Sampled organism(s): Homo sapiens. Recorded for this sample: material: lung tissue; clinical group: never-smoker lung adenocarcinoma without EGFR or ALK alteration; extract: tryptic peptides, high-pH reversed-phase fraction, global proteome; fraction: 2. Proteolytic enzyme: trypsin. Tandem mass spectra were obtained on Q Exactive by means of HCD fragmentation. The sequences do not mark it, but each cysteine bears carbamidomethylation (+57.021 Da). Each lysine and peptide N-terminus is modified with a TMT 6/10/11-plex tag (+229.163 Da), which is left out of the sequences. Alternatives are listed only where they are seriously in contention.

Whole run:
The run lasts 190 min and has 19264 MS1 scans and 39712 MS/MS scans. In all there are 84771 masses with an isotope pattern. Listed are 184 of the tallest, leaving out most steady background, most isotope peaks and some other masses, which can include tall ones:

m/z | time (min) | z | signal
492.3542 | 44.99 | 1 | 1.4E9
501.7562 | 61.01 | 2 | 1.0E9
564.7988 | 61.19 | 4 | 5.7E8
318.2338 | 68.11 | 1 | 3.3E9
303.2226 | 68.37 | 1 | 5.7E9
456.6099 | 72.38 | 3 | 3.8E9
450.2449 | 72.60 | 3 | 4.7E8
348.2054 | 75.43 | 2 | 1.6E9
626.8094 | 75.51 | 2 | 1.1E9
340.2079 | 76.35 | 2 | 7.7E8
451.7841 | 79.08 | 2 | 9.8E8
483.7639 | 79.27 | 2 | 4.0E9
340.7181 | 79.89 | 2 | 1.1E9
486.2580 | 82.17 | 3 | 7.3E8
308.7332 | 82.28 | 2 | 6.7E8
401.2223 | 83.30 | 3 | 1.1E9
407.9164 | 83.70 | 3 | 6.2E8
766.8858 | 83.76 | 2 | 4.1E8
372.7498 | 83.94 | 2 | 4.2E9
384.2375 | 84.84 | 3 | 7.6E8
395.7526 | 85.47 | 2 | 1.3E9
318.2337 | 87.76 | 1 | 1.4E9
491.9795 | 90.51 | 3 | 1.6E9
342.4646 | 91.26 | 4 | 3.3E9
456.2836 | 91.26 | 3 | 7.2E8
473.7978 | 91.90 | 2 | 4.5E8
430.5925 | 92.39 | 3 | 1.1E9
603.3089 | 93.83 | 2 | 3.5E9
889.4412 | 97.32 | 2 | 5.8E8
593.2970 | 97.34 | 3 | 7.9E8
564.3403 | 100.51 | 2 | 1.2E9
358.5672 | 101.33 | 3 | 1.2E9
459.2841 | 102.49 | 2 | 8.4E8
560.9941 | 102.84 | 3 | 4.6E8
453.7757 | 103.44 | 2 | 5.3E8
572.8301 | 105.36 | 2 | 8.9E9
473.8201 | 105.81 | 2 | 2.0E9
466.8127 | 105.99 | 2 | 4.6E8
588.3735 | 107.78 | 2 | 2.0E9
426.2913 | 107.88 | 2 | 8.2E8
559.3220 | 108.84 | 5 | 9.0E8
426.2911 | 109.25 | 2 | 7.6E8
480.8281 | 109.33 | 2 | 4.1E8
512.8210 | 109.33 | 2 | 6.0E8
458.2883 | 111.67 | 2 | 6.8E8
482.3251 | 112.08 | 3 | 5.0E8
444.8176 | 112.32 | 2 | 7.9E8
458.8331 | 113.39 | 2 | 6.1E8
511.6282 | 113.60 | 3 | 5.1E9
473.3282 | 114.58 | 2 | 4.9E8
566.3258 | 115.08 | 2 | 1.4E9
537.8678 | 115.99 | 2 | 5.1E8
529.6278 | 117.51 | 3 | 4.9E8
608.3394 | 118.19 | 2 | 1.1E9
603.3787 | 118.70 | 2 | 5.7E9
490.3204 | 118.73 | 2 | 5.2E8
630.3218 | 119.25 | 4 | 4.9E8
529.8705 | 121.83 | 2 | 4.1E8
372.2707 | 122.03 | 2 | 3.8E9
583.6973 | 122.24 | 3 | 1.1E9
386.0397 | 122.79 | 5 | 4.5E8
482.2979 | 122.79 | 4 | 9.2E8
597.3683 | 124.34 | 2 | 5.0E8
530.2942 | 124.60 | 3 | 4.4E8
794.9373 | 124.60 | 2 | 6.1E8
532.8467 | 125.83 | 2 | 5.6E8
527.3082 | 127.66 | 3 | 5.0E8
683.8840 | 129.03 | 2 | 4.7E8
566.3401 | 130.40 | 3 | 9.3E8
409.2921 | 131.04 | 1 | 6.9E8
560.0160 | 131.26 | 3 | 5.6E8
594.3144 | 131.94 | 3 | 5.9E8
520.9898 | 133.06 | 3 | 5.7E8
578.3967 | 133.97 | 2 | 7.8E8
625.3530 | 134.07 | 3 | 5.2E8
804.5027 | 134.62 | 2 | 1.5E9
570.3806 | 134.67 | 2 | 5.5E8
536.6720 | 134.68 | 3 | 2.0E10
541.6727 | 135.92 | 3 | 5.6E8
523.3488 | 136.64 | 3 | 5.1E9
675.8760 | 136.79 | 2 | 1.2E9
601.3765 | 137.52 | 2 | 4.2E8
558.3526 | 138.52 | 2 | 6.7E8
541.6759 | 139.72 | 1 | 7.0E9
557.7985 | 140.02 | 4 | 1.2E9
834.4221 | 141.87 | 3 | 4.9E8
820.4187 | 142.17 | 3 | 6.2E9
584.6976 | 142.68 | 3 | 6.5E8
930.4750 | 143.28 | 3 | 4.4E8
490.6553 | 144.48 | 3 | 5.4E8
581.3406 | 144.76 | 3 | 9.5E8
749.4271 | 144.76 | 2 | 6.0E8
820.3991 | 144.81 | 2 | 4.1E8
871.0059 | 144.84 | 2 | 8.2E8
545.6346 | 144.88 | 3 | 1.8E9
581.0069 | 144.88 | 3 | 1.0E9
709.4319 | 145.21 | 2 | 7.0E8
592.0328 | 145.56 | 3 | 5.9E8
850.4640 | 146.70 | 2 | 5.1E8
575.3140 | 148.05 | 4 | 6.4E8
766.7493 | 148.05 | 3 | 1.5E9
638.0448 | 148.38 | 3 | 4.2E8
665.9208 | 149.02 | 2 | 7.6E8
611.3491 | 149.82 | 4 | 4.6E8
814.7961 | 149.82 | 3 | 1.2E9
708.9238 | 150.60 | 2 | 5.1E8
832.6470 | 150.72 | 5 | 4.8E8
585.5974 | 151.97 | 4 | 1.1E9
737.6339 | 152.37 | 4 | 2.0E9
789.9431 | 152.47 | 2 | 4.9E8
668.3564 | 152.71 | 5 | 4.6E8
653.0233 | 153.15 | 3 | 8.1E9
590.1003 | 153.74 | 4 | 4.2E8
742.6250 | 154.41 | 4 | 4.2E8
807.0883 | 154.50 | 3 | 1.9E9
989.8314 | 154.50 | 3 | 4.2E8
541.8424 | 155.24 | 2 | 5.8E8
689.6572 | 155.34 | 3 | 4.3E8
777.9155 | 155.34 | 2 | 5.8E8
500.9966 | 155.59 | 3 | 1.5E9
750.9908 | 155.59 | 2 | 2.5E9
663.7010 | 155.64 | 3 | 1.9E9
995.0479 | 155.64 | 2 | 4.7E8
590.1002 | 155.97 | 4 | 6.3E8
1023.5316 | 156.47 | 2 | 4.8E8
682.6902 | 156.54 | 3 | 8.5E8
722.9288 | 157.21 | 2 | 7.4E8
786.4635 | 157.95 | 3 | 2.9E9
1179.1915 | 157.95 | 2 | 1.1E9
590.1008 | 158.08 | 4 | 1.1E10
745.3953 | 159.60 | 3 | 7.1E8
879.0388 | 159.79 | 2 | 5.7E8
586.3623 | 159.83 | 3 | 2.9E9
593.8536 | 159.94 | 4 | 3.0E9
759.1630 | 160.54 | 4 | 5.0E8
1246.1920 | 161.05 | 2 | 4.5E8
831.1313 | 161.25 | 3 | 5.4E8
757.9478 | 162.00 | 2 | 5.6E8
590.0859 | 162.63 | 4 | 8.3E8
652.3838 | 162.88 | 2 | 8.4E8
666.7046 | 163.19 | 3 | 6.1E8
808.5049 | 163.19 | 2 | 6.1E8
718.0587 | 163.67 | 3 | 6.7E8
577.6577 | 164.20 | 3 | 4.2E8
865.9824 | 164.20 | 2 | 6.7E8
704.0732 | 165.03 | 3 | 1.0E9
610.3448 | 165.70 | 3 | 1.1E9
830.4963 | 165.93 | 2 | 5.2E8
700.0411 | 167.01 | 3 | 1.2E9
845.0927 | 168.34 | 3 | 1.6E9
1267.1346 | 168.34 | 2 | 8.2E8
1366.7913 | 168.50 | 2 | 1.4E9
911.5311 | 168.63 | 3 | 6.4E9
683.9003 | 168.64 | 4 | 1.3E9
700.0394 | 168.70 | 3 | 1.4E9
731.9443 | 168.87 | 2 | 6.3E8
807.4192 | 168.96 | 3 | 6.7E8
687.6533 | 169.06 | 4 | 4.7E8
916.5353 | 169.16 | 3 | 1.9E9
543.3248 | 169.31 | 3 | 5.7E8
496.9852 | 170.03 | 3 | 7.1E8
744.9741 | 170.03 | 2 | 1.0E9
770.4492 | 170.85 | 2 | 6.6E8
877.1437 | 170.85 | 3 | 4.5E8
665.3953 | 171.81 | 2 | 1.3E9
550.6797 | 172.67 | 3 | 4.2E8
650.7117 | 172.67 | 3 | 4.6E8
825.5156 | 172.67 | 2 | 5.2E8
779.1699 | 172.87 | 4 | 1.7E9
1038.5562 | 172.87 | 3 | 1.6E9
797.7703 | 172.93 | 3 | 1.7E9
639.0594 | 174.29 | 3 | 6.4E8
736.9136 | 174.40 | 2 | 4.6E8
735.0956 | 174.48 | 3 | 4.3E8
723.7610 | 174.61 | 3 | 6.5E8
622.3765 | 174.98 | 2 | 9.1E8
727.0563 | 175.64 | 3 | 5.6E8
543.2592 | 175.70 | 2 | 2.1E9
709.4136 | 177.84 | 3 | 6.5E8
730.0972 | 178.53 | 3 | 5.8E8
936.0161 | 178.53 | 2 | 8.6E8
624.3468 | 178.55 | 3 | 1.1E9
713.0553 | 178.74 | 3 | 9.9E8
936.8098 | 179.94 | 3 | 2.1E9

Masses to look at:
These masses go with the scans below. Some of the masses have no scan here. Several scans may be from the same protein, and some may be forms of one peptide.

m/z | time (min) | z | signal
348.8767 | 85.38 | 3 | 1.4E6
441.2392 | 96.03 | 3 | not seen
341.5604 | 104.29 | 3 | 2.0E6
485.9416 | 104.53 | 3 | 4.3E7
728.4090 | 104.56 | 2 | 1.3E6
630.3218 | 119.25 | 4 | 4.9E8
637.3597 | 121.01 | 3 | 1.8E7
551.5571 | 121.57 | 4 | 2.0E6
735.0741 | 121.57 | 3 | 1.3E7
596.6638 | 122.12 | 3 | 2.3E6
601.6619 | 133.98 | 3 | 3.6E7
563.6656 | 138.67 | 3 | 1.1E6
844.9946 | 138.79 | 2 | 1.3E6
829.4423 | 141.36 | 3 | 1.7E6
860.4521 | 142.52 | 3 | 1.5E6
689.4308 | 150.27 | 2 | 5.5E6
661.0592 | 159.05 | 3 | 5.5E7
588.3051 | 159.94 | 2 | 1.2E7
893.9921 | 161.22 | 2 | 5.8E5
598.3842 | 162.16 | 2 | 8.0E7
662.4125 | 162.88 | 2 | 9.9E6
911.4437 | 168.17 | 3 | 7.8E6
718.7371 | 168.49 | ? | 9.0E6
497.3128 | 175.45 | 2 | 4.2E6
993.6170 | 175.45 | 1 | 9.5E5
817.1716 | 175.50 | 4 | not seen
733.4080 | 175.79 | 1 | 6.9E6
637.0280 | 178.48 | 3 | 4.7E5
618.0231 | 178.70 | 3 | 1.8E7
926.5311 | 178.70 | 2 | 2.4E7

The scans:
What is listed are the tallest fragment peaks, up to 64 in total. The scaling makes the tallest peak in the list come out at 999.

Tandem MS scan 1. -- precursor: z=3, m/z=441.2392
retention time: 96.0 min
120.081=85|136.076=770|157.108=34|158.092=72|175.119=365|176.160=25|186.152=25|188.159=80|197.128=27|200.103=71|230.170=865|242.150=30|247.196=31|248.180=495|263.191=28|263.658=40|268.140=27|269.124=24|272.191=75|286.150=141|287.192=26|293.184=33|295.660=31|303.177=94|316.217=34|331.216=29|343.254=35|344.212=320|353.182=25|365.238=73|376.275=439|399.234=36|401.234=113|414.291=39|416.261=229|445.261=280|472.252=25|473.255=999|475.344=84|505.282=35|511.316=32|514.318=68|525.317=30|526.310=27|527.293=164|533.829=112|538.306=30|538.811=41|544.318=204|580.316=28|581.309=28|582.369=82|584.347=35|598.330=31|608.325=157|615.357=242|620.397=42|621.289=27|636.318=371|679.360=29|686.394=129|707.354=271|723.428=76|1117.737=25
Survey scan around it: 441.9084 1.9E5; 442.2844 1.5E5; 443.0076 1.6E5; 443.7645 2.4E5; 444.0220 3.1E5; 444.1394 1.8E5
Peak assignments:
  175.119 y1
  303.177 y2
  416.261 y3
  544.318 y4
  615.357 y5
  686.394 y6
  344.212 b1
  473.255 b2
  636.318 b3
  707.354 b4
  157.108 y1-H2O
  158.092 y1-NH3
  286.150 y2-NH3
  399.234 y3-NH3
  526.310 y4-H2O
  527.293 y4-NH3
  598.330 y5-NH3
  316.217 a1
  445.261 a2
  608.325 a3
  679.360 a4
  200.103 internal AQ
  242.150 internal QL
  136.076 Y immonium
  230.170 intact tag
Best match: NEYAAQLQR - 99%
Protein: Cdc42-interacting protein 4 (TRIP10, Q15642)

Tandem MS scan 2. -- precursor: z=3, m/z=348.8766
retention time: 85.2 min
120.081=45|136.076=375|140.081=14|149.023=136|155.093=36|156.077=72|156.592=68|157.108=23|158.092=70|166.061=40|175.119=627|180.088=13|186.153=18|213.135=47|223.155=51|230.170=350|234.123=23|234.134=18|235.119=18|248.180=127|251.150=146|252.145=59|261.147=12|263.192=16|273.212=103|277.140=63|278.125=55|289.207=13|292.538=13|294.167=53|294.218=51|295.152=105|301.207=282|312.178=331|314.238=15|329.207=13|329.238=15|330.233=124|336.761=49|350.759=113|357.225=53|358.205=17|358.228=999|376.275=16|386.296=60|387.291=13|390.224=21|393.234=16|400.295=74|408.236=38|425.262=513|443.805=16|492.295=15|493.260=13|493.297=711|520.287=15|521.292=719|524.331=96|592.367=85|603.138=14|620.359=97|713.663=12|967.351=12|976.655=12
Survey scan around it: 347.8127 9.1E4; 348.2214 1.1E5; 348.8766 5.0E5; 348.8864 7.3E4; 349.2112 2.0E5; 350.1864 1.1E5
Peak assignments:
  175.119 y1
  312.178 y2
  156.592 y2++
  425.262 y3
  213.135 y3++
  524.331 y4
  301.207 b1
  358.228 b2
  521.292 b3
  620.359 b4
  157.108 y1-H2O
  158.092 y1-NH3
  294.167 y2-H2O
  295.152 y2-NH3
  408.236 y3-NH3
  273.212 a1
  330.233 a2
  493.297 a3
  592.367 a4
  223.155 internal LH-CO
  251.150 internal LH
  136.076 Y immonium
  230.170 intact tag
Best match: AGYVLHR - 99%
Protein: Mannan-binding lectin serine protease 2 (MASP2, O00187)

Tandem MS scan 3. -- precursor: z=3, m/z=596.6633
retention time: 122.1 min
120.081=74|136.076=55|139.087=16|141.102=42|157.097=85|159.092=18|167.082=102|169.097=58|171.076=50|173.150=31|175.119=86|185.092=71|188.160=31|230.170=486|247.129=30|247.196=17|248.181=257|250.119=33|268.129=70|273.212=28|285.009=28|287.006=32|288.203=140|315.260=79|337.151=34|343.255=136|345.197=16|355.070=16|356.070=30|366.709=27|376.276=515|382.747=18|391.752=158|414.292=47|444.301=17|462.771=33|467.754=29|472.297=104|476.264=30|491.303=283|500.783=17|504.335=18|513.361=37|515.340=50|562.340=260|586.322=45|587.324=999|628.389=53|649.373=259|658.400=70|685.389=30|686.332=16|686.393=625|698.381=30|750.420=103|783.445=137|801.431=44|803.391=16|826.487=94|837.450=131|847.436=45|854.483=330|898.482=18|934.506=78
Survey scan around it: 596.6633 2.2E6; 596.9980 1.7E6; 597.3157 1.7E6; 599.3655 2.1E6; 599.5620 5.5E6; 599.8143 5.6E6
Peak assignments:
  376.276 y1
  491.303 y2
  562.340 y3
  649.373 y4
  750.420 y5
  837.450 y6
  934.506 y7
  467.754 y7++
  343.255 b1
  472.297 b2
  587.324 b3
  686.393 b4
  783.445 b5
  854.483 b6
  366.709 y5-H2O++
  315.260 a1
  444.301 a2
  658.400 a4
  826.487 a6
  141.102 internal PA-CO
  157.097 internal PS-CO
  167.082 internal PS-H2O
  169.097 internal PA
  185.092 internal PS
  230.170 intact tag
Best match: IEDVPAPSTSADK - 99%
Protein: Nuclear autoantigenic sperm protein (NASP, P49321)

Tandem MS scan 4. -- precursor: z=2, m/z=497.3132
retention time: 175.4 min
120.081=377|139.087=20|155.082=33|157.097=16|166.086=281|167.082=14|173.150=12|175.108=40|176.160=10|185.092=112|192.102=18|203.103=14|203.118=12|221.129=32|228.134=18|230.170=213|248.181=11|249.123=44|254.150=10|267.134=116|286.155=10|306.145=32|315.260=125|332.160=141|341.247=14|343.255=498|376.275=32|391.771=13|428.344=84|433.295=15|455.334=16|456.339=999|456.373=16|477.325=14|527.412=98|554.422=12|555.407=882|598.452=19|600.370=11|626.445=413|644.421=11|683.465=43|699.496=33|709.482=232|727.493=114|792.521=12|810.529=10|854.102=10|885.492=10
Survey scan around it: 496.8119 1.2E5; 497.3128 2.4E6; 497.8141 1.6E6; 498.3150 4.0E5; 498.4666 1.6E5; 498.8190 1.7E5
Peak assignments:
  166.086 y1
  267.134 y2
  343.255 b1
  456.339 b2
  555.407 b3
  626.445 b4
  727.493 b5
  249.123 y2-H2O
  709.482 b5-H2O
  810.529 b6-H2O
  315.260 a1
  428.344 a2
  527.412 a3
  598.452 a4
  699.496 a5
  175.108 internal TT-CO
  185.092 internal TT-H2O
  203.103 internal TT
  120.081 F immonium
  230.170 intact tag
Best match: LLVATTF - 99%
Protein: Isoleucine--tRNA ligase, cytoplasmic (IARS1, P41252)

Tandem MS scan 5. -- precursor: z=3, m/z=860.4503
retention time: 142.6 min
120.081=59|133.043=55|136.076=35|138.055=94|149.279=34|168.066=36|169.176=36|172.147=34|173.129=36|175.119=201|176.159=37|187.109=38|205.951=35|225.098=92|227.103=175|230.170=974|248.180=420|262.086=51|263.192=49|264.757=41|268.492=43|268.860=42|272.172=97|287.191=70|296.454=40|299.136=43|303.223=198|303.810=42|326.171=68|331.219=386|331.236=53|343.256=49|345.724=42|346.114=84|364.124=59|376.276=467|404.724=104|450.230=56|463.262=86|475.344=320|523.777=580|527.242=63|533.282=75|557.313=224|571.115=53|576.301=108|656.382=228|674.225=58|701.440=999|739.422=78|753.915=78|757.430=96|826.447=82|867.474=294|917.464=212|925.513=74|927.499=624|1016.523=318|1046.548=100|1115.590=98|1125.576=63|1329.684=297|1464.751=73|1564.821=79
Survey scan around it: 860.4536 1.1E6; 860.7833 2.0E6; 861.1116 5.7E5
Peak assignments:
  376.276 y1
  475.344 y2
  701.440 y4
  927.499 y6
  576.301 y8++
  1464.751 y11
  331.219 b1
  557.313 b3
  656.382 b4
  757.430 b5
  917.464 b6
  1016.523 b7
  1115.590 b8
  1329.684 b10
  1046.548 y7-H2O
  523.777 y7-H2O++
  739.422 b5-H2O
  303.223 a1
  187.109 internal VS
  225.098 internal SH
  227.103 internal PE
  262.086 internal TC
  326.171 internal PEV
  346.114 internal HED[Dehydrated]-H2O
  364.124 internal HED[Dehydrated]
  133.043 C(cam) immonium
  230.170 intact tag
Best match: TPEVTCVVVDVSHED[Dehydrated]PEVK - 50%; else TPEVTCVVVDVSHE[Dehydrated]DPEVK - 40%
Protein: Immunoglobulin gamma-1 heavy chain (P0DOX5) (or a close relative)

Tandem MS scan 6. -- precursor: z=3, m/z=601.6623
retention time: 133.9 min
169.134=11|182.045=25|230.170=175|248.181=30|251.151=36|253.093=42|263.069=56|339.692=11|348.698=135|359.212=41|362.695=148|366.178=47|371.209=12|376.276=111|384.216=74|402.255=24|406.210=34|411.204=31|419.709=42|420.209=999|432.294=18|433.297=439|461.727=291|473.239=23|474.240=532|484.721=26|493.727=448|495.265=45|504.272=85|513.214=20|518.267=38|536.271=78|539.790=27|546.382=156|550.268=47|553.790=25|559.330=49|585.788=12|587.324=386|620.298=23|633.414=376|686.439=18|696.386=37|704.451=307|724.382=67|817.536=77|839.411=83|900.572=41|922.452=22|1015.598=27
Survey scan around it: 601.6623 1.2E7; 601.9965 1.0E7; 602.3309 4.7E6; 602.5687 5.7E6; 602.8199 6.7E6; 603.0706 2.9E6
Peak assignments:
  376.276 y1
  433.297 y2
  546.382 y3
  633.414 y4
  704.451 y5
  817.536 y6
  359.212 b1
  474.240 b2
  587.324 b3
  724.382 b4
  362.695 b4++
  839.411 b5
  420.209 b5++
  493.727 b6++
  550.268 b7++
  585.788 b8++
  686.439 y5-H2O
  900.572 y7-CH4SO
  1015.598 y8-CH4SO
  411.204 b5-H2O++
  922.452 b6-CH4SO
  484.721 b6-H2O++
  620.298 b9-H2O++
  559.330 a3
  696.386 a4
  251.151 internal LH
  253.093 internal HD
  263.069 internal DM[Oxidation]
  366.178 internal DLH
  513.214 internal LHDM[Oxidation]
  230.170 intact tag
Best match: EDLHDM[Oxidation]LASLGK - 99%
Protein: Myosin regulatory light polypeptide 9 (MYL9, P24844) (or a close relative)

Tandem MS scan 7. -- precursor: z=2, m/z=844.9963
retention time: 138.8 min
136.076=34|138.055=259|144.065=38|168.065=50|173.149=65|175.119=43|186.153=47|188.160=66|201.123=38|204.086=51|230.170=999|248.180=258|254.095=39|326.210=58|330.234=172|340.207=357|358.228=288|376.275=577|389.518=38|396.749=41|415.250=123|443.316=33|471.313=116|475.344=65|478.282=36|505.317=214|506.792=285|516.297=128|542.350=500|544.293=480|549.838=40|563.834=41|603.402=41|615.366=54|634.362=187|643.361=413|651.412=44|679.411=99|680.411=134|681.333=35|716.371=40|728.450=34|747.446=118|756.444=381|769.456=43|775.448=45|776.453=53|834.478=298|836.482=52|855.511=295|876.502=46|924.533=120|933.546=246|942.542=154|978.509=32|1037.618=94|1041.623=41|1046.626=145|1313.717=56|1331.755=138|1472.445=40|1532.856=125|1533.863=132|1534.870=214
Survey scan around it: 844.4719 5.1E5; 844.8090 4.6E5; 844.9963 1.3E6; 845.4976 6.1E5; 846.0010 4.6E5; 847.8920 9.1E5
Peak assignments:
  376.275 y1
  505.317 y2
  634.362 y3
  747.446 y4
  834.478 y5
  933.546 y6
  1046.626 y7
  1331.755 y10
  358.228 b1
  415.250 b2
  544.293 b3
  643.361 b4
  756.444 b5
  855.511 b6
  942.542 b7
  1313.717 b10
  924.533 b7-H2O
  1037.618 b8-H2O
  330.234 a1
  516.297 a3
  615.366 a4
  728.450 a5
  836.482 parent-NH3++
  201.123 internal SI
  230.170 intact tag
Best match: QGEVIVSIEEK - 99%
Protein: Nuclear autoantigenic sperm protein (NASP, P49321)

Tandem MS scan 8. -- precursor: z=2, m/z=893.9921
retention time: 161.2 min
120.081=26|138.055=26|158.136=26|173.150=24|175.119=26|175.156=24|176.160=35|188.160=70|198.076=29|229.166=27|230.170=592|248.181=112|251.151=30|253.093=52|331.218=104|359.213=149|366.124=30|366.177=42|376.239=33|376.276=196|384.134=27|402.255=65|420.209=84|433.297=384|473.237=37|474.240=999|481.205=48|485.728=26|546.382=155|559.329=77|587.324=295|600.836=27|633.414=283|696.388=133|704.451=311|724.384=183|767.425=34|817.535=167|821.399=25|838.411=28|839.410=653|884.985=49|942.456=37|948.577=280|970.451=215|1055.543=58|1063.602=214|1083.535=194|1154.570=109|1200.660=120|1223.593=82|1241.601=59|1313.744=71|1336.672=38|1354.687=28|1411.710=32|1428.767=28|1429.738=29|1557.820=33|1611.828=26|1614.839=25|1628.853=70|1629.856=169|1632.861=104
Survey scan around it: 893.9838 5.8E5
Compared with scan 6, the neutral mass is about 16.00 Da lighter. The peaks in common include scan 6's b4, b5, y1, y2, y3, y4, y5 and y6. Shifted by that mass, divided by the ion's charge: scan 6's b6++ to 485.728.
Peak assignments:
  376.276 y1
  433.297 y2
  546.382 y3
  633.414 y4
  704.451 y5
  817.535 y6
  948.577 y7
  1063.602 y8
  1200.660 y9
  600.836 y9++
  1313.744 y10
  1428.767 y11
  359.213 b1
  474.240 b2
  587.324 b3
  724.384 b4
  839.410 b5
  970.451 b6
  485.728 b6++
  1083.535 b7
  1154.570 b8
  1241.601 b9
  1354.687 b10
  1411.710 b11
  821.399 b5-H2O
  1223.593 b9-H2O
  1336.672 b10-H2O
  331.218 a1
  559.329 a3
  696.388 a4
  942.456 a6
  1055.543 a7
  884.985 parent-H2O++
  251.151 internal LH
  253.093 internal HD
  366.177 internal DLH
  384.134 internal HDM
  481.205 internal DLHD
  230.170 intact tag
Best match: EDLHDMLASLGK - 99%
Protein: Myosin regulatory light polypeptide 9 (MYL9, P24844) (or a close relative)

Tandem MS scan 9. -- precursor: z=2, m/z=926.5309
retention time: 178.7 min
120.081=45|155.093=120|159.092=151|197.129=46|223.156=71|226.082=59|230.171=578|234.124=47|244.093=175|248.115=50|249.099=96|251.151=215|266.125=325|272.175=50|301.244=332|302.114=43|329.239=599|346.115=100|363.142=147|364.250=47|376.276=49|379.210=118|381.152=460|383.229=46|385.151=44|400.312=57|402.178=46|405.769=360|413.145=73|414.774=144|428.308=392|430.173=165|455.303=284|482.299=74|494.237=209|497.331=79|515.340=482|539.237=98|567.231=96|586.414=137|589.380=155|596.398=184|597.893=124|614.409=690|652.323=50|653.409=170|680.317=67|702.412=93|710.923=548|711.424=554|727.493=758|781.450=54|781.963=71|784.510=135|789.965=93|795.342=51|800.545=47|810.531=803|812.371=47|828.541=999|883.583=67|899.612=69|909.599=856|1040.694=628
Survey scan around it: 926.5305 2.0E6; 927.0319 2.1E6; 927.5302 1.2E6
Peak assignments:
  812.371 y6
  329.239 b1
  428.308 b2
  515.340 b3
  614.409 b4
  727.493 b5
  828.541 b6
  1040.694 b8
  589.380 b9++
  653.409 b10++
  710.923 b11++
  795.342 y6-NH3
  497.331 b3-H2O
  596.398 b4-H2O
  810.531 b6-H2O
  909.599 b7-H2O
  702.412 b11-NH3++
  301.244 a1
  400.312 a2
  586.414 a4
  800.545 a6
  223.156 internal LH-CO
  244.093 internal QD
  251.151 internal LH
  266.125 internal HQ
  302.114 internal DW
  379.210 internal LHQ
  381.152 internal HQD
  430.173 internal QDW
  494.237 internal LHQD
  567.231 internal HQDW
  159.092 W immonium
  230.171 intact tag
  711.424 b11++ 13C
Best match: VVSVLTVLHQDWLN - 99%
Protein: Immunoglobulin gamma-1 heavy chain (P0DOX5) (or a close relative)

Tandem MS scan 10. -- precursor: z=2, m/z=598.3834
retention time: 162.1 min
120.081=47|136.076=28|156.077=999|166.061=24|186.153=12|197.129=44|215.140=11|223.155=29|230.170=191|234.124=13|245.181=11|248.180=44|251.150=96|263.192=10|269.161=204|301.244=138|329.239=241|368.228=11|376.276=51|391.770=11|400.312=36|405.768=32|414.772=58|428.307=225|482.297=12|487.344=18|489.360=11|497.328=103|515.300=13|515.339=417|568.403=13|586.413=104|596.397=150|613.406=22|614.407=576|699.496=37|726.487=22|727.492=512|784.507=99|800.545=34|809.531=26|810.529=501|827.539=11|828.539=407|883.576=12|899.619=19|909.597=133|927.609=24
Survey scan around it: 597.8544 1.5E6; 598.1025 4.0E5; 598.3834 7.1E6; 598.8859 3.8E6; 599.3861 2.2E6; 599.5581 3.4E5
Against scan 9, the neutral mass is about 656.29 Da lighter. Shared peaks include that scan's b1, b2, b3, b4, b5 and b6. Moved by the same mass: that scan's y6 to 156.077 (y1 here).
Peak assignments:
  156.077 y1
  269.161 y2
  368.228 y3
  329.239 b1
  428.307 b2
  515.339 b3
  614.407 b4
  727.492 b5
  828.539 b6
  927.609 b7
  251.150 y2-H2O
  497.328 b3-H2O
  596.397 b4-H2O
  810.529 b6-H2O
  909.597 b7-H2O
  301.244 a1
  400.312 a2
  487.344 a3
  586.413 a4
  699.496 a5
  800.545 a6
  197.129 internal LT-H2O
  215.140 internal LT
  230.170 intact tag
Best match: VVSVLTVLH - 99%
Protein: Immunoglobulin gamma-1 heavy chain (P0DOX5) (or a close relative)

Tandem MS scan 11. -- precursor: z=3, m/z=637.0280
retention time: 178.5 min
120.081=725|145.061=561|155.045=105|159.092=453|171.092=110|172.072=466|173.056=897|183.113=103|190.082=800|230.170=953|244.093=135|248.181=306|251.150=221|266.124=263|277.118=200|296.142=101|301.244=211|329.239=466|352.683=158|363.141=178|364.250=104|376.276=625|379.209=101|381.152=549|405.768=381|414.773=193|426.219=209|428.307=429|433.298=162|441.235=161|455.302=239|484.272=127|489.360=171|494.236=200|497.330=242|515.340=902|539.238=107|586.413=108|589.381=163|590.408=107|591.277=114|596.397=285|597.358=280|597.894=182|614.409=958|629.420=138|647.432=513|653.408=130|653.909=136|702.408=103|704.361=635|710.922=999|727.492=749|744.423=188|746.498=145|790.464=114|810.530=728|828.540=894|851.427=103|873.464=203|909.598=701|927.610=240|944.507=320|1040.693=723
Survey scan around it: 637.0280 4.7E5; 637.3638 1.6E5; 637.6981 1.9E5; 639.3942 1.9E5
Compared with scan 9, the neutral mass is about 57.01 Da heavier. Recurring here: scan 9's b3, b4, b5, b6, b8, b9++, b10++ and b11++.
Peak assignments:
  190.082 y2
  329.239 b1
  428.307 b2
  515.340 b3
  614.409 b4
  727.492 b5
  828.540 b6
  927.610 b7
  1040.693 b8
  589.381 b9++
  653.408 b10++
  710.922 b11++
  172.072 y2-H2O
  173.056 y2-NH3
  497.330 b3-H2O
  596.397 b4-H2O
  810.530 b6-H2O
  909.598 b7-H2O
  702.408 b11-NH3++
  301.244 a1
  586.413 a4
  244.093 internal QD
  251.150 internal LH
  266.124 internal HQ
  379.209 internal LHQ
  381.152 internal HQD
  494.236 internal LHQD
  159.092 W immonium
  230.170 intact tag
  653.909 b10++ 13C
Best match: VVSVLTVLHQDWLNG - 99%
Protein: Immunoglobulin gamma-1 heavy chain (P0DOX5) (or a close relative)

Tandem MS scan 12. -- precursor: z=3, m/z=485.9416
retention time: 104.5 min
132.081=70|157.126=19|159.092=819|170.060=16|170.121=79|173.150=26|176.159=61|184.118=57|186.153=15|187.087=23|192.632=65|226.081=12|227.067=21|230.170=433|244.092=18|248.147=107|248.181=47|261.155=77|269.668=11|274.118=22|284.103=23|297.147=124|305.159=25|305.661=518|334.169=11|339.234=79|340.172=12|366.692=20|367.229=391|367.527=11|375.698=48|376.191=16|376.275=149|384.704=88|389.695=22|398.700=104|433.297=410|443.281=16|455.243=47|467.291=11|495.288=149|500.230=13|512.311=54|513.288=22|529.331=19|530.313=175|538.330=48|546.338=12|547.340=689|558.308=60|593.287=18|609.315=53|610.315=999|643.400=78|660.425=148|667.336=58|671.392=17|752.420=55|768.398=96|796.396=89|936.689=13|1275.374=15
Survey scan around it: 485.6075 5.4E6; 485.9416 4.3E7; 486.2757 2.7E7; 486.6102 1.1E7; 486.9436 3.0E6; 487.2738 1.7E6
Peak assignments:
  376.275 y1
  433.297 y2
  547.340 y3
  660.425 y4
  367.229 b1
  184.118 b1++
  495.288 b2
  248.147 b2++
  610.315 b3
  305.661 b3++
  796.396 b4
  398.700 b4++
  455.243 b5++
  529.331 y3-H2O
  530.313 y3-NH3
  643.400 y4-NH3
  593.287 b3-NH3
  297.147 b3-NH3++
  389.695 b4-H2O++
  339.234 a1
  467.291 a2
  768.398 a4
  244.092 internal QD
  159.092 W immonium
  230.170 intact tag
Best match: HQDWLNGK - 99%
Protein: Immunoglobulin gamma-1 heavy chain (P0DOX5) (or a close relative)

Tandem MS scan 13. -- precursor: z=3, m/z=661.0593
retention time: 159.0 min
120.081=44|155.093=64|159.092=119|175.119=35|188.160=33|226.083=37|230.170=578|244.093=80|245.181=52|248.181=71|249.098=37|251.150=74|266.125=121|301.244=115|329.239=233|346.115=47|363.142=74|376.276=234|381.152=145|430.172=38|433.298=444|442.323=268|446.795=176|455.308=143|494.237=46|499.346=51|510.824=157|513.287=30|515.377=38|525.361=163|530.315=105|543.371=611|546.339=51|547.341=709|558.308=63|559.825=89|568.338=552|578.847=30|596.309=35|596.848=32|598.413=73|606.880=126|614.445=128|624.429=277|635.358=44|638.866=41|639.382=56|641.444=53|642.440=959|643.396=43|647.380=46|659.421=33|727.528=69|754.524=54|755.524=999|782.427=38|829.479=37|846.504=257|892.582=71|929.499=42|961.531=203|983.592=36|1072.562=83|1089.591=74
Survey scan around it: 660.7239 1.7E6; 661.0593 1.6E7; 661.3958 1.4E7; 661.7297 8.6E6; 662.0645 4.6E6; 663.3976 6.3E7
Relative to scan 12, this peptide measures about 525.35 Da heavier. The peaks in common include that scan's y1, y2 and y3. Shifted by that mass, divided by the ion's charge: scan 12's b1 to 892.582 (b6 here), b1++ to 446.795 (b6++ here), b2++ to 510.824 (b7++ here), b3++ to 568.338 (b8++ here).
Peak assignments:
  376.276 y1
  433.298 y2
  547.341 y3
  846.504 y5
  961.531 y6
  1089.591 y7
  329.239 b1
  442.323 b2
  543.371 b3
  642.440 b4
  755.524 b5
  892.582 b6
  446.795 b6++
  510.824 b7++
  568.338 b8++
  530.315 y3-NH3
  643.396 y4-NH3
  829.479 y5-NH3
  1072.562 y7-NH3
  525.361 b3-H2O
  624.429 b4-H2O
  559.825 b8-NH3++
  301.244 a1
  515.377 a3
  614.445 a4
  727.528 a5
  244.093 internal QD
  251.150 internal LH
  266.125 internal HQ
  381.152 internal HQD
  430.172 internal QDW
  494.237 internal LHQD
  159.092 W immonium
  230.170 intact tag
Best match: VLTVLHQDWLNGK - 99%
Protein: Immunoglobulin gamma-1 heavy chain (P0DOX5) (or a close relative)

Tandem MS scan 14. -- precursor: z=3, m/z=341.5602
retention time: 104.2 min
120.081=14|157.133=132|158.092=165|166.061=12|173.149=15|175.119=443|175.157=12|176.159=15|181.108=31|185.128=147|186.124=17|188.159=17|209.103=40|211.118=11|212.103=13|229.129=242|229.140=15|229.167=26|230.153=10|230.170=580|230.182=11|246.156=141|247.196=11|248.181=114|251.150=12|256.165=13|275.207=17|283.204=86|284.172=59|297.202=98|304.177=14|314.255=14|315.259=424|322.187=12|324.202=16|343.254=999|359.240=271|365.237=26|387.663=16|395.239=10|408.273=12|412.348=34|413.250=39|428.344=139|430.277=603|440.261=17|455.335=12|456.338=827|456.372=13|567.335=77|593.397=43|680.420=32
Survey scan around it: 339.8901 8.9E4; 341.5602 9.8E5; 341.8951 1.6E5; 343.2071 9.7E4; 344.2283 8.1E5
Peak assignments:
  175.119 y1
  246.156 y2
  359.240 y3
  430.277 y4
  567.335 y5
  284.172 y5++
  680.420 y6
  343.254 b1
  456.338 b2
  593.397 b3
  297.202 b3++
  158.092 y1-NH3
  229.129 y2-NH3
  413.250 y4-NH3
  315.259 a1
  428.344 a2
  157.133 internal AI-CO
  181.108 internal HA-CO
  185.128 internal AI
  209.103 internal HA
  251.150 internal LH
  256.165 internal AIA
  322.187 internal LHA
  230.170 intact tag
Best match: LLHAIAR - 50%; else ILHALAR - 25%; else LLHALAR - 25%
Protein: Transportin-3 (TNPO3, Q9Y5L0) (or a close relative)

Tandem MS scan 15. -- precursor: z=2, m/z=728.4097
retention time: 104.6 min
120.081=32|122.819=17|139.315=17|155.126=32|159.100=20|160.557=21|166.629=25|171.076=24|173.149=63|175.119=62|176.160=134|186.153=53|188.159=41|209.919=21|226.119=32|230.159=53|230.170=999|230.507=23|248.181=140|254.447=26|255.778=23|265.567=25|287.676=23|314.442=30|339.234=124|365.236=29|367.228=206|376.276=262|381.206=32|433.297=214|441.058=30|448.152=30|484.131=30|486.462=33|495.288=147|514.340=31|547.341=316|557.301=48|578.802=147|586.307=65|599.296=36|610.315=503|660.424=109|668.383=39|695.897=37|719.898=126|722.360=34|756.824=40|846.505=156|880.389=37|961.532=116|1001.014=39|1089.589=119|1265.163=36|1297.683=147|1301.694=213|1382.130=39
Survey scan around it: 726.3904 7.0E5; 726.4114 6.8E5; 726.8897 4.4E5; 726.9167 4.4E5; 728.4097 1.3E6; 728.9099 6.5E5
The same neutral mass as scan 12, in a different charge state and at about the same time. Recurring here: scan 12's b1, b2, b3, y1, y2, y3 and y4.
Peak assignments:
  376.276 y1
  433.297 y2
  547.341 y3
  660.424 y4
  846.505 y5
  961.532 y6
  1089.589 y7
  367.228 b1
  495.288 b2
  610.315 b3
  339.234 a1
  719.898 parent-NH3++
  230.170 intact tag
Best match: HQDWLNGK - 99%
Protein: Immunoglobulin gamma-1 heavy chain (P0DOX5) (or a close relative)

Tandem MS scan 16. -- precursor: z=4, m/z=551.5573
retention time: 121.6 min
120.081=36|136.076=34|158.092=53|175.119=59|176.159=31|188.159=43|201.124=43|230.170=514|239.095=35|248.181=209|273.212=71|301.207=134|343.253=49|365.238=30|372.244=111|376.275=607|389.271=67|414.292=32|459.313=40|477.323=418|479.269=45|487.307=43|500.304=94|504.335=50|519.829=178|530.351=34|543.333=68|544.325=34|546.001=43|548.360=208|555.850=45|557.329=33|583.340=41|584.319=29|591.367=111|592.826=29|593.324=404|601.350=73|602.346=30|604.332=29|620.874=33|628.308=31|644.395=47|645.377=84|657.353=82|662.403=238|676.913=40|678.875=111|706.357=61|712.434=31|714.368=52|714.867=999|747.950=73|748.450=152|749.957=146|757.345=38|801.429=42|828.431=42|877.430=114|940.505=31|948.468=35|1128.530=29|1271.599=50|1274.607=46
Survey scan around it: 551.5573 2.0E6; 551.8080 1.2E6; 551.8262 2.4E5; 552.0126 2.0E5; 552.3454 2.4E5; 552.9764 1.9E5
Peak assignments:
  376.275 y1
  477.323 y2
  548.360 y3
  662.403 y4
  301.207 b1
  372.244 b2
  500.304 b3
  601.350 b4
  801.429 b6
  479.269 b7++
  593.324 b9++
  657.353 b10++
  714.867 b11++
  828.431 b13++
  459.313 y2-H2O
  530.351 y3-H2O
  644.395 y4-H2O
  645.377 y4-NH3
  583.340 b4-H2O
  584.319 b4-NH3
  940.505 b7-NH3
  706.357 b11-NH3++
  273.212 a1
  230.170 intact tag
Best match: AAQTAERLDQDINATK - 99%
Protein: Cdc42-interacting protein 4 (TRIP10, Q15642)

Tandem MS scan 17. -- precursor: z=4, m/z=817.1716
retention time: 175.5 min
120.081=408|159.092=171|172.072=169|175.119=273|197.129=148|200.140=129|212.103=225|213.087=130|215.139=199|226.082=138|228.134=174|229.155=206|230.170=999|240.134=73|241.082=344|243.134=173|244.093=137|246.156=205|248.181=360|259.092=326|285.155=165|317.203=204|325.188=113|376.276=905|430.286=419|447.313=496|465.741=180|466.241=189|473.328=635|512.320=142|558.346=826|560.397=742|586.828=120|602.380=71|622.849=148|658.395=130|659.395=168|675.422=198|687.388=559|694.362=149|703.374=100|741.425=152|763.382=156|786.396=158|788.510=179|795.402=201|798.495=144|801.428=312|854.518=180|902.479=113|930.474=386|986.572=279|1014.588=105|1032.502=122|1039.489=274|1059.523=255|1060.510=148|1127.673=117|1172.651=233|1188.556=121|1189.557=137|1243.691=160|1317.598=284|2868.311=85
Peak assignments:
  376.276 y1
  447.313 y2
  560.397 y3
  675.422 y4
  788.510 y5
  317.203 b1
  430.286 b2
  558.346 b3
  687.388 b4
  801.428 b5
  930.474 b6
  1059.523 b7
  1188.556 b8
  1317.598 b9
  658.395 y4-NH3
  986.572 y7-CH4SO
  1172.651 y8-CH4SO
  1243.691 y9-CH4SO
  659.395 a4
  902.479 a6
  285.155 internal IGN
  159.092 W immonium
  230.170 intact tag
  1189.557 b8 13C
Best match: SLQENEEEEIGNLELAWDM[Oxidation]LDLAK at M+2 - 80%
Protein: Nuclear autoantigenic sperm protein (NASP, P49321), if the peptide is right

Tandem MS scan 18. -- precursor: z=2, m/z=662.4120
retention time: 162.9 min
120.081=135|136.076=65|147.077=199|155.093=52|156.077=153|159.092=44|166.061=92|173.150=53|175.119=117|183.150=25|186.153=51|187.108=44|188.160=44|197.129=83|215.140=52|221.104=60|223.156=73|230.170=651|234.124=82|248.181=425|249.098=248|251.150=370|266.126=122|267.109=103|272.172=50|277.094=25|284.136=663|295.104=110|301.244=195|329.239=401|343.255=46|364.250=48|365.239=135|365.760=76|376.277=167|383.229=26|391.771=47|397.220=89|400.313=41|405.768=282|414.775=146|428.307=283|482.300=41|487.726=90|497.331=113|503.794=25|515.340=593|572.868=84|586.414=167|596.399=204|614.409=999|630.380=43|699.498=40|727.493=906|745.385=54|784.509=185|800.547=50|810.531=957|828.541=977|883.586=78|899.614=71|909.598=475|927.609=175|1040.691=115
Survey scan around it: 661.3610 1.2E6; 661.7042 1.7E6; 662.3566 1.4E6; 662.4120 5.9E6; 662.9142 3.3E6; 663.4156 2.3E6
Relative to scan 10, the neutral mass is about 128.06 Da heavier. Shared peaks include scan 10's b1, b2, b3, b4, b5, b6 and b7. Shifted by that mass: scan 10's y1 to 284.136 (y2 here), y2 to 397.220 (y3 here).
Peak assignments:
  147.077 y1
  284.136 y2
  397.220 y3
  329.239 b1
  428.307 b2
  515.340 b3
  614.409 b4
  727.493 b5
  828.541 b6
  927.609 b7
  1040.691 b8
  266.126 y2-H2O
  267.109 y2-NH3
  497.331 b3-H2O
  596.399 b4-H2O
  810.531 b6-H2O
  909.598 b7-H2O
  301.244 a1
  400.313 a2
  586.414 a4
  699.498 a5
  800.547 a6
  899.614 a7
  187.108 internal VS
  197.129 internal LT-H2O
  215.140 internal LT
  223.156 internal LH-CO
  251.150 internal LH
  230.170 intact tag
Best match: VVSVLTVLHQ - 99%
Protein: Immunoglobulin gamma-1 heavy chain (P0DOX5) (or a close relative)

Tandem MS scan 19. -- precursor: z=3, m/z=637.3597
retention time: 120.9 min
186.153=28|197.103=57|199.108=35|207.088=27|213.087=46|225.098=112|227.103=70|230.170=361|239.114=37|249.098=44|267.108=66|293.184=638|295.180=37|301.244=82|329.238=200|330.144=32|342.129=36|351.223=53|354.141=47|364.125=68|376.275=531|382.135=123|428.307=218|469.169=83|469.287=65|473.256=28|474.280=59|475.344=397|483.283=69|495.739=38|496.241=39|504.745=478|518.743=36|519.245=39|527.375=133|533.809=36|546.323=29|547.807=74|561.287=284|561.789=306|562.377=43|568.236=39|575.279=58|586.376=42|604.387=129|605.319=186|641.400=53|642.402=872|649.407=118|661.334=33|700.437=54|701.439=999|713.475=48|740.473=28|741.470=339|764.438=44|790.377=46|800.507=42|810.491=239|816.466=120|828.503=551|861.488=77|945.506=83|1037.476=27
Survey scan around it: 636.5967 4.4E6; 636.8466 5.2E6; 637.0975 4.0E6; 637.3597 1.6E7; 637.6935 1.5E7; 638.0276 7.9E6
Peak assignments:
  376.275 y1
  475.344 y2
  604.387 y3
  701.439 y4
  351.223 y4++
  816.466 y5
  945.506 y6
  473.256 y6++
  329.238 b1
  428.307 b2
  527.375 b3
  642.402 b4
  741.470 b5
  828.503 b6
  483.283 b7++
  547.807 b8++
  605.319 b9++
  586.376 y3-H2O
  810.491 b6-H2O
  474.280 b7-H2O++
  301.244 a1
  713.475 a5
  800.507 a6
  197.103 internal SH-CO
  199.108 internal PE-CO
  207.088 internal SH-H2O
  213.087 internal DP
  225.098 internal SH
  227.103 internal PE
  239.114 internal HE-CO
  249.098 internal HE-H2O
  267.108 internal HE
  342.129 internal EDP
  354.141 internal SHE
  364.125 internal HED-H2O
  382.135 internal HED
  469.169 internal SHED
  230.170 intact tag
Best match: VVVDVSHEDPEVK - 99%
Protein: Immunoglobulin gamma-1 heavy chain (P0DOX5) (or a close relative)

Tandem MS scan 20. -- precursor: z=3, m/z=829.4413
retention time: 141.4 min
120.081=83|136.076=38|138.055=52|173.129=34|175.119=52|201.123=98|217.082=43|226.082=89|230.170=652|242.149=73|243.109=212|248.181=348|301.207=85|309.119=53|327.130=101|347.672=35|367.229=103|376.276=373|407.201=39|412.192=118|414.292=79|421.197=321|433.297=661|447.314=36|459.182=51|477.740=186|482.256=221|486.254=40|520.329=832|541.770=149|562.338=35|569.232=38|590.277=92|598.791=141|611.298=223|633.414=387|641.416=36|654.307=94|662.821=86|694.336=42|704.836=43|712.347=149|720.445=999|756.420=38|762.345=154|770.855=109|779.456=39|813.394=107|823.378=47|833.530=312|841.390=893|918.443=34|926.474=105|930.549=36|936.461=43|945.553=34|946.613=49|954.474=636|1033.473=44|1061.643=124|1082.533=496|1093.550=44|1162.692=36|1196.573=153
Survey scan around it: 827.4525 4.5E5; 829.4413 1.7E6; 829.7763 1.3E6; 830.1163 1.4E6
Peak assignments:
  376.276 y1
  433.297 y2
  520.329 y3
  633.414 y4
  720.445 y5
  833.530 y6
  946.613 y7
  1061.643 y8
  1162.692 y9
  367.229 b1
  482.256 b2
  611.298 b3
  712.347 b4
  841.390 b5
  421.197 b5++
  954.474 b6
  477.740 b6++
  1082.533 b7
  541.770 b7++
  1196.573 b8
  598.791 b8++
  662.821 b9++
  770.855 b11++
  694.336 b4-H2O
  347.672 b4-H2O++
  823.378 b5-H2O
  412.192 b5-H2O++
  936.461 b6-H2O
  590.277 b8-NH3++
  654.307 b9-NH3++
  704.836 b10-NH3++
  762.345 b11-NH3++
  813.394 a5
  926.474 a6
  173.129 internal LS-CO
  201.123 internal LS
  217.082 internal TD
  242.149 internal IQ
  243.109 internal QN
  459.182 internal NQTD
  230.170 intact tag
Best match: HDETEIQNQTDLLSLSGK - 99%
Protein: Isoleucine--tRNA ligase, cytoplasmic (IARS1, P41252)

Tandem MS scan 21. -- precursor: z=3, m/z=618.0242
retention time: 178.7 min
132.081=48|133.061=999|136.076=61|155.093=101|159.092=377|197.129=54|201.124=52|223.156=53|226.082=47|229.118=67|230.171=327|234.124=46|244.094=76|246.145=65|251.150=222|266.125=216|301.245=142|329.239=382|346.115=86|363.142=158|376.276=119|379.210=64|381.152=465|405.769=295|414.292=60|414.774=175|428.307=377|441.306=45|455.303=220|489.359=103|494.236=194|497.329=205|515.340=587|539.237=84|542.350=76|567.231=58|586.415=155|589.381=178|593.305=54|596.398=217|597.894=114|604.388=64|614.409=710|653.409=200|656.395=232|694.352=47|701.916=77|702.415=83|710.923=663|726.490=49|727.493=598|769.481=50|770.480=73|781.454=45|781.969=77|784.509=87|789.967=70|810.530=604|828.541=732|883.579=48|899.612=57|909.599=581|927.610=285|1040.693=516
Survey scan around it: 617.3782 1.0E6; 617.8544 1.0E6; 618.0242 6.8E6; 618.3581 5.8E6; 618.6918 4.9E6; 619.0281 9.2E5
The same neutral mass as scan 9, in a different charge state and at about the same time. Recurring here: that scan's b3, b4, b5, b6, b8, b9++, b10++ and b11++.
Peak assignments:
  133.061 y1
  246.145 y2
  329.239 b1
  428.307 b2
  515.340 b3
  614.409 b4
  727.493 b5
  828.541 b6
  927.610 b7
  1040.693 b8
  589.381 b9++
  653.409 b10++
  710.923 b11++
  229.118 y2-NH3
  497.329 b3-H2O
  596.398 b4-H2O
  810.530 b6-H2O
  909.599 b7-H2O
  701.916 b11-H2O++
  702.415 b11-NH3++
  301.245 a1
  586.415 a4
  899.612 a7
  201.124 internal TV
  223.156 internal LH-CO
  244.094 internal QD
  251.150 internal LH
  266.125 internal HQ
  379.210 internal LHQ
  381.152 internal HQD
  494.236 internal LHQD
  567.231 internal HQDW
  159.092 W immonium
  230.171 intact tag
Best match: VVSVLTVLHQDWLN - 99%
Protein: Immunoglobulin gamma-1 heavy chain (P0DOX5) (or a close relative)

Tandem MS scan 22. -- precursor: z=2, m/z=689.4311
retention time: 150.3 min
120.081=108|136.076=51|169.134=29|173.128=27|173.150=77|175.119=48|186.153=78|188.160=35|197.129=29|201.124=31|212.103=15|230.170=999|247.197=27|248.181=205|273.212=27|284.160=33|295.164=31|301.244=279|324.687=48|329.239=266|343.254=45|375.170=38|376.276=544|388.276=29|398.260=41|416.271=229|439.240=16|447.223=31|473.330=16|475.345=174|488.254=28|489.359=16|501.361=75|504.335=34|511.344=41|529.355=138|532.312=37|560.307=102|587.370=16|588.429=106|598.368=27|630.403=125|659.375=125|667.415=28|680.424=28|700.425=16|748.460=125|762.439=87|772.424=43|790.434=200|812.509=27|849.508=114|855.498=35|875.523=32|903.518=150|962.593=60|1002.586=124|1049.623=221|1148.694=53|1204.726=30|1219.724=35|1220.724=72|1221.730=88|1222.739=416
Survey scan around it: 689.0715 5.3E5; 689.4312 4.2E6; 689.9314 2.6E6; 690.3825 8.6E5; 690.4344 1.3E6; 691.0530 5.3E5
Peak assignments:
  376.276 y1
  475.345 y2
  588.429 y3
  748.460 y4
  849.508 y5
  962.593 y6
  1049.623 y7
  329.239 b1
  416.271 b2
  529.355 b3
  630.403 b4
  790.434 b5
  903.518 b6
  1002.586 b7
  398.260 b2-H2O
  511.344 b3-H2O
  772.424 b5-H2O
  301.244 a1
  388.276 a2
  501.361 a3
  762.439 a5
  875.523 a6
  680.424 parent-H2O++
  173.128 internal SL-CO
  201.124 internal SL
  375.170 internal LTC
  488.254 internal LTCL
  230.170 intact tag
Best match: VSLTCLVK - 99%
Protein: Immunoglobulin gamma-1 heavy chain (P0DOX5) (or a close relative)

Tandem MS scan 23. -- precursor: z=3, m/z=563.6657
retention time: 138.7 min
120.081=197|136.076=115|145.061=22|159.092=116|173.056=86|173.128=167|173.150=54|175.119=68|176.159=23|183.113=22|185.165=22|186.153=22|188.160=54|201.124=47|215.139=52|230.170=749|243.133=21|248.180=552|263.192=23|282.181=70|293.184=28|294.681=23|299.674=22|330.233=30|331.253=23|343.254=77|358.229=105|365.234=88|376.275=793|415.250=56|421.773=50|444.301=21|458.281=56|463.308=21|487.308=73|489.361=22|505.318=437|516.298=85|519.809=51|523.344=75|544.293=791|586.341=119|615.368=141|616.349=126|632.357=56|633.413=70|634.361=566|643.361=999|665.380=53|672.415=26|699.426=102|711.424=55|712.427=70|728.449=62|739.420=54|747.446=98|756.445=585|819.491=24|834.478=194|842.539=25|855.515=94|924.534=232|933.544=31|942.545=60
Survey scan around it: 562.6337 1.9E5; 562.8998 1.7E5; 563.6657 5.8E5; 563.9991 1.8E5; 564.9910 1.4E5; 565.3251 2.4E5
The same neutral mass as scan 7, in a different charge state and at about the same time. The peaks in common include scan 7's b6, b7, y1, y2, y3, y4, y5 and y6.
Peak assignments:
  376.275 y1
  505.318 y2
  634.361 y3
  747.446 y4
  834.478 y5
  933.544 y6
  358.229 b1
  415.250 b2
  544.293 b3
  643.361 b4
  756.445 b5
  855.515 b6
  942.545 b7
  487.308 y2-H2O
  616.349 y3-H2O
  739.420 b5-NH3
  924.534 b7-H2O
  330.233 a1
  516.298 a3
  615.368 a4
  728.449 a5
  173.128 internal SI-CO
  183.113 internal SI-H2O
  201.124 internal SI
  215.139 internal IE-CO
  243.133 internal IE
  230.170 intact tag
Best match: QGEVIVSIEEK - 99%
Protein: Nuclear autoantigenic sperm protein (NASP, P49321)

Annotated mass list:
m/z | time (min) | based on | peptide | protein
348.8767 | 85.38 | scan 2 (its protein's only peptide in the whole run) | AGYVLHR | MASP2 (rests on one peptide)
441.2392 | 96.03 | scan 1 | NEYAAQLQR | TRIP10
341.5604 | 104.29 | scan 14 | LLHAIAR (I or L uncertain) | TNPO3 (or a close relative)
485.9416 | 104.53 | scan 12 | HQDWLNGK | Immunoglobulin gamma-1 heavy chain (P0DOX5) (or a close relative)
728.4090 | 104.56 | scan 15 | HQDWLNGK | Immunoglobulin gamma-1 heavy chain (P0DOX5) (or a close relative)
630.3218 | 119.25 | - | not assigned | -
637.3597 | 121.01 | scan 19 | VVVDVSHEDPEVK | Immunoglobulin gamma-1 heavy chain (P0DOX5) (or a close relative)
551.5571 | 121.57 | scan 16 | AAQTAERLDQDINATK | TRIP10
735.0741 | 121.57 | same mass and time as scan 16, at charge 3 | AAQTAERLDQDINATK | TRIP10
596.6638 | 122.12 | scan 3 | IEDVPAPSTSADK | NASP
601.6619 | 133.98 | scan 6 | EDLHDM[Oxidation]LASLGK | MYL9 (or a close relative)
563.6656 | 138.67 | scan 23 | QGEVIVSIEEK | NASP
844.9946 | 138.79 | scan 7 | QGEVIVSIEEK | NASP
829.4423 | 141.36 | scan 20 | HDETEIQNQTDLLSLSGK | IARS1
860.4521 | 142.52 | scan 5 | TPEVTCVVVDVSHED[Dehydrated]PEVK (site uncertain) | Immunoglobulin gamma-1 heavy chain (P0DOX5) (or a close relative)
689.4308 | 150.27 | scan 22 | VSLTCLVK | Immunoglobulin gamma-1 heavy chain (P0DOX5) (or a close relative)
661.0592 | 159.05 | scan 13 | VLTVLHQDWLNGK | Immunoglobulin gamma-1 heavy chain (P0DOX5) (or a close relative)
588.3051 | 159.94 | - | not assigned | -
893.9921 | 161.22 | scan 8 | EDLHDMLASLGK | MYL9 (or a close relative)
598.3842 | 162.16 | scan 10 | VVSVLTVLH | Immunoglobulin gamma-1 heavy chain (P0DOX5) (or a close relative)
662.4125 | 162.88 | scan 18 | VVSVLTVLHQ | Immunoglobulin gamma-1 heavy chain (P0DOX5) (or a close relative)
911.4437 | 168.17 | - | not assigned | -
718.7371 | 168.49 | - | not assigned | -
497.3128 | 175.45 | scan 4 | LLVATTF | IARS1
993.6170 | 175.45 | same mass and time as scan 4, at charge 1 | LLVATTF | IARS1
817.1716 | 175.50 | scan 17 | SLQENEEEEIGNLELAWDM[Oxidation]LDLAK at M+2 (uncertain) | NASP, if the peptide is right
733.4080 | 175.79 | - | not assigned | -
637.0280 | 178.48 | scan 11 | VVSVLTVLHQDWLNG | Immunoglobulin gamma-1 heavy chain (P0DOX5) (or a close relative)
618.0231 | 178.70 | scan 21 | VVSVLTVLHQDWLN | Immunoglobulin gamma-1 heavy chain (P0DOX5) (or a close relative)
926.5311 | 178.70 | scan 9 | VVSVLTVLHQDWLN | Immunoglobulin gamma-1 heavy chain (P0DOX5) (or a close relative)

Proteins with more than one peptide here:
- Scans 1 and 16: 2 peptides of Cdc42-interacting protein 4 (TRIP10, Q15642). These scans cover residues 151-166 and 188-196 of its 601 residues.
- Scans 3, 7 and 23: 2 peptides of Nuclear autoantigenic sperm protein (NASP, P49321). These scans cover residues 21-33 and 263-273 of its 788 residues. Scan 17 may belong here too.
- Scans 4 and 20: 2 peptides of Isoleucine--tRNA ligase, cytoplasmic (IARS1, P41252). These scans cover residues 387-393 and 1133-1150 of its 1262 residues.
- Scans 5, 9, 10, 11, 12, 13, 15, 18, 19, 21 and 22: 9 peptides of Immunoglobulin gamma-1 heavy chain (P0DOX5). These scans cover residues 258-276, 304-319 and 365-372 of its 449 residues. Each could also come from a close relative.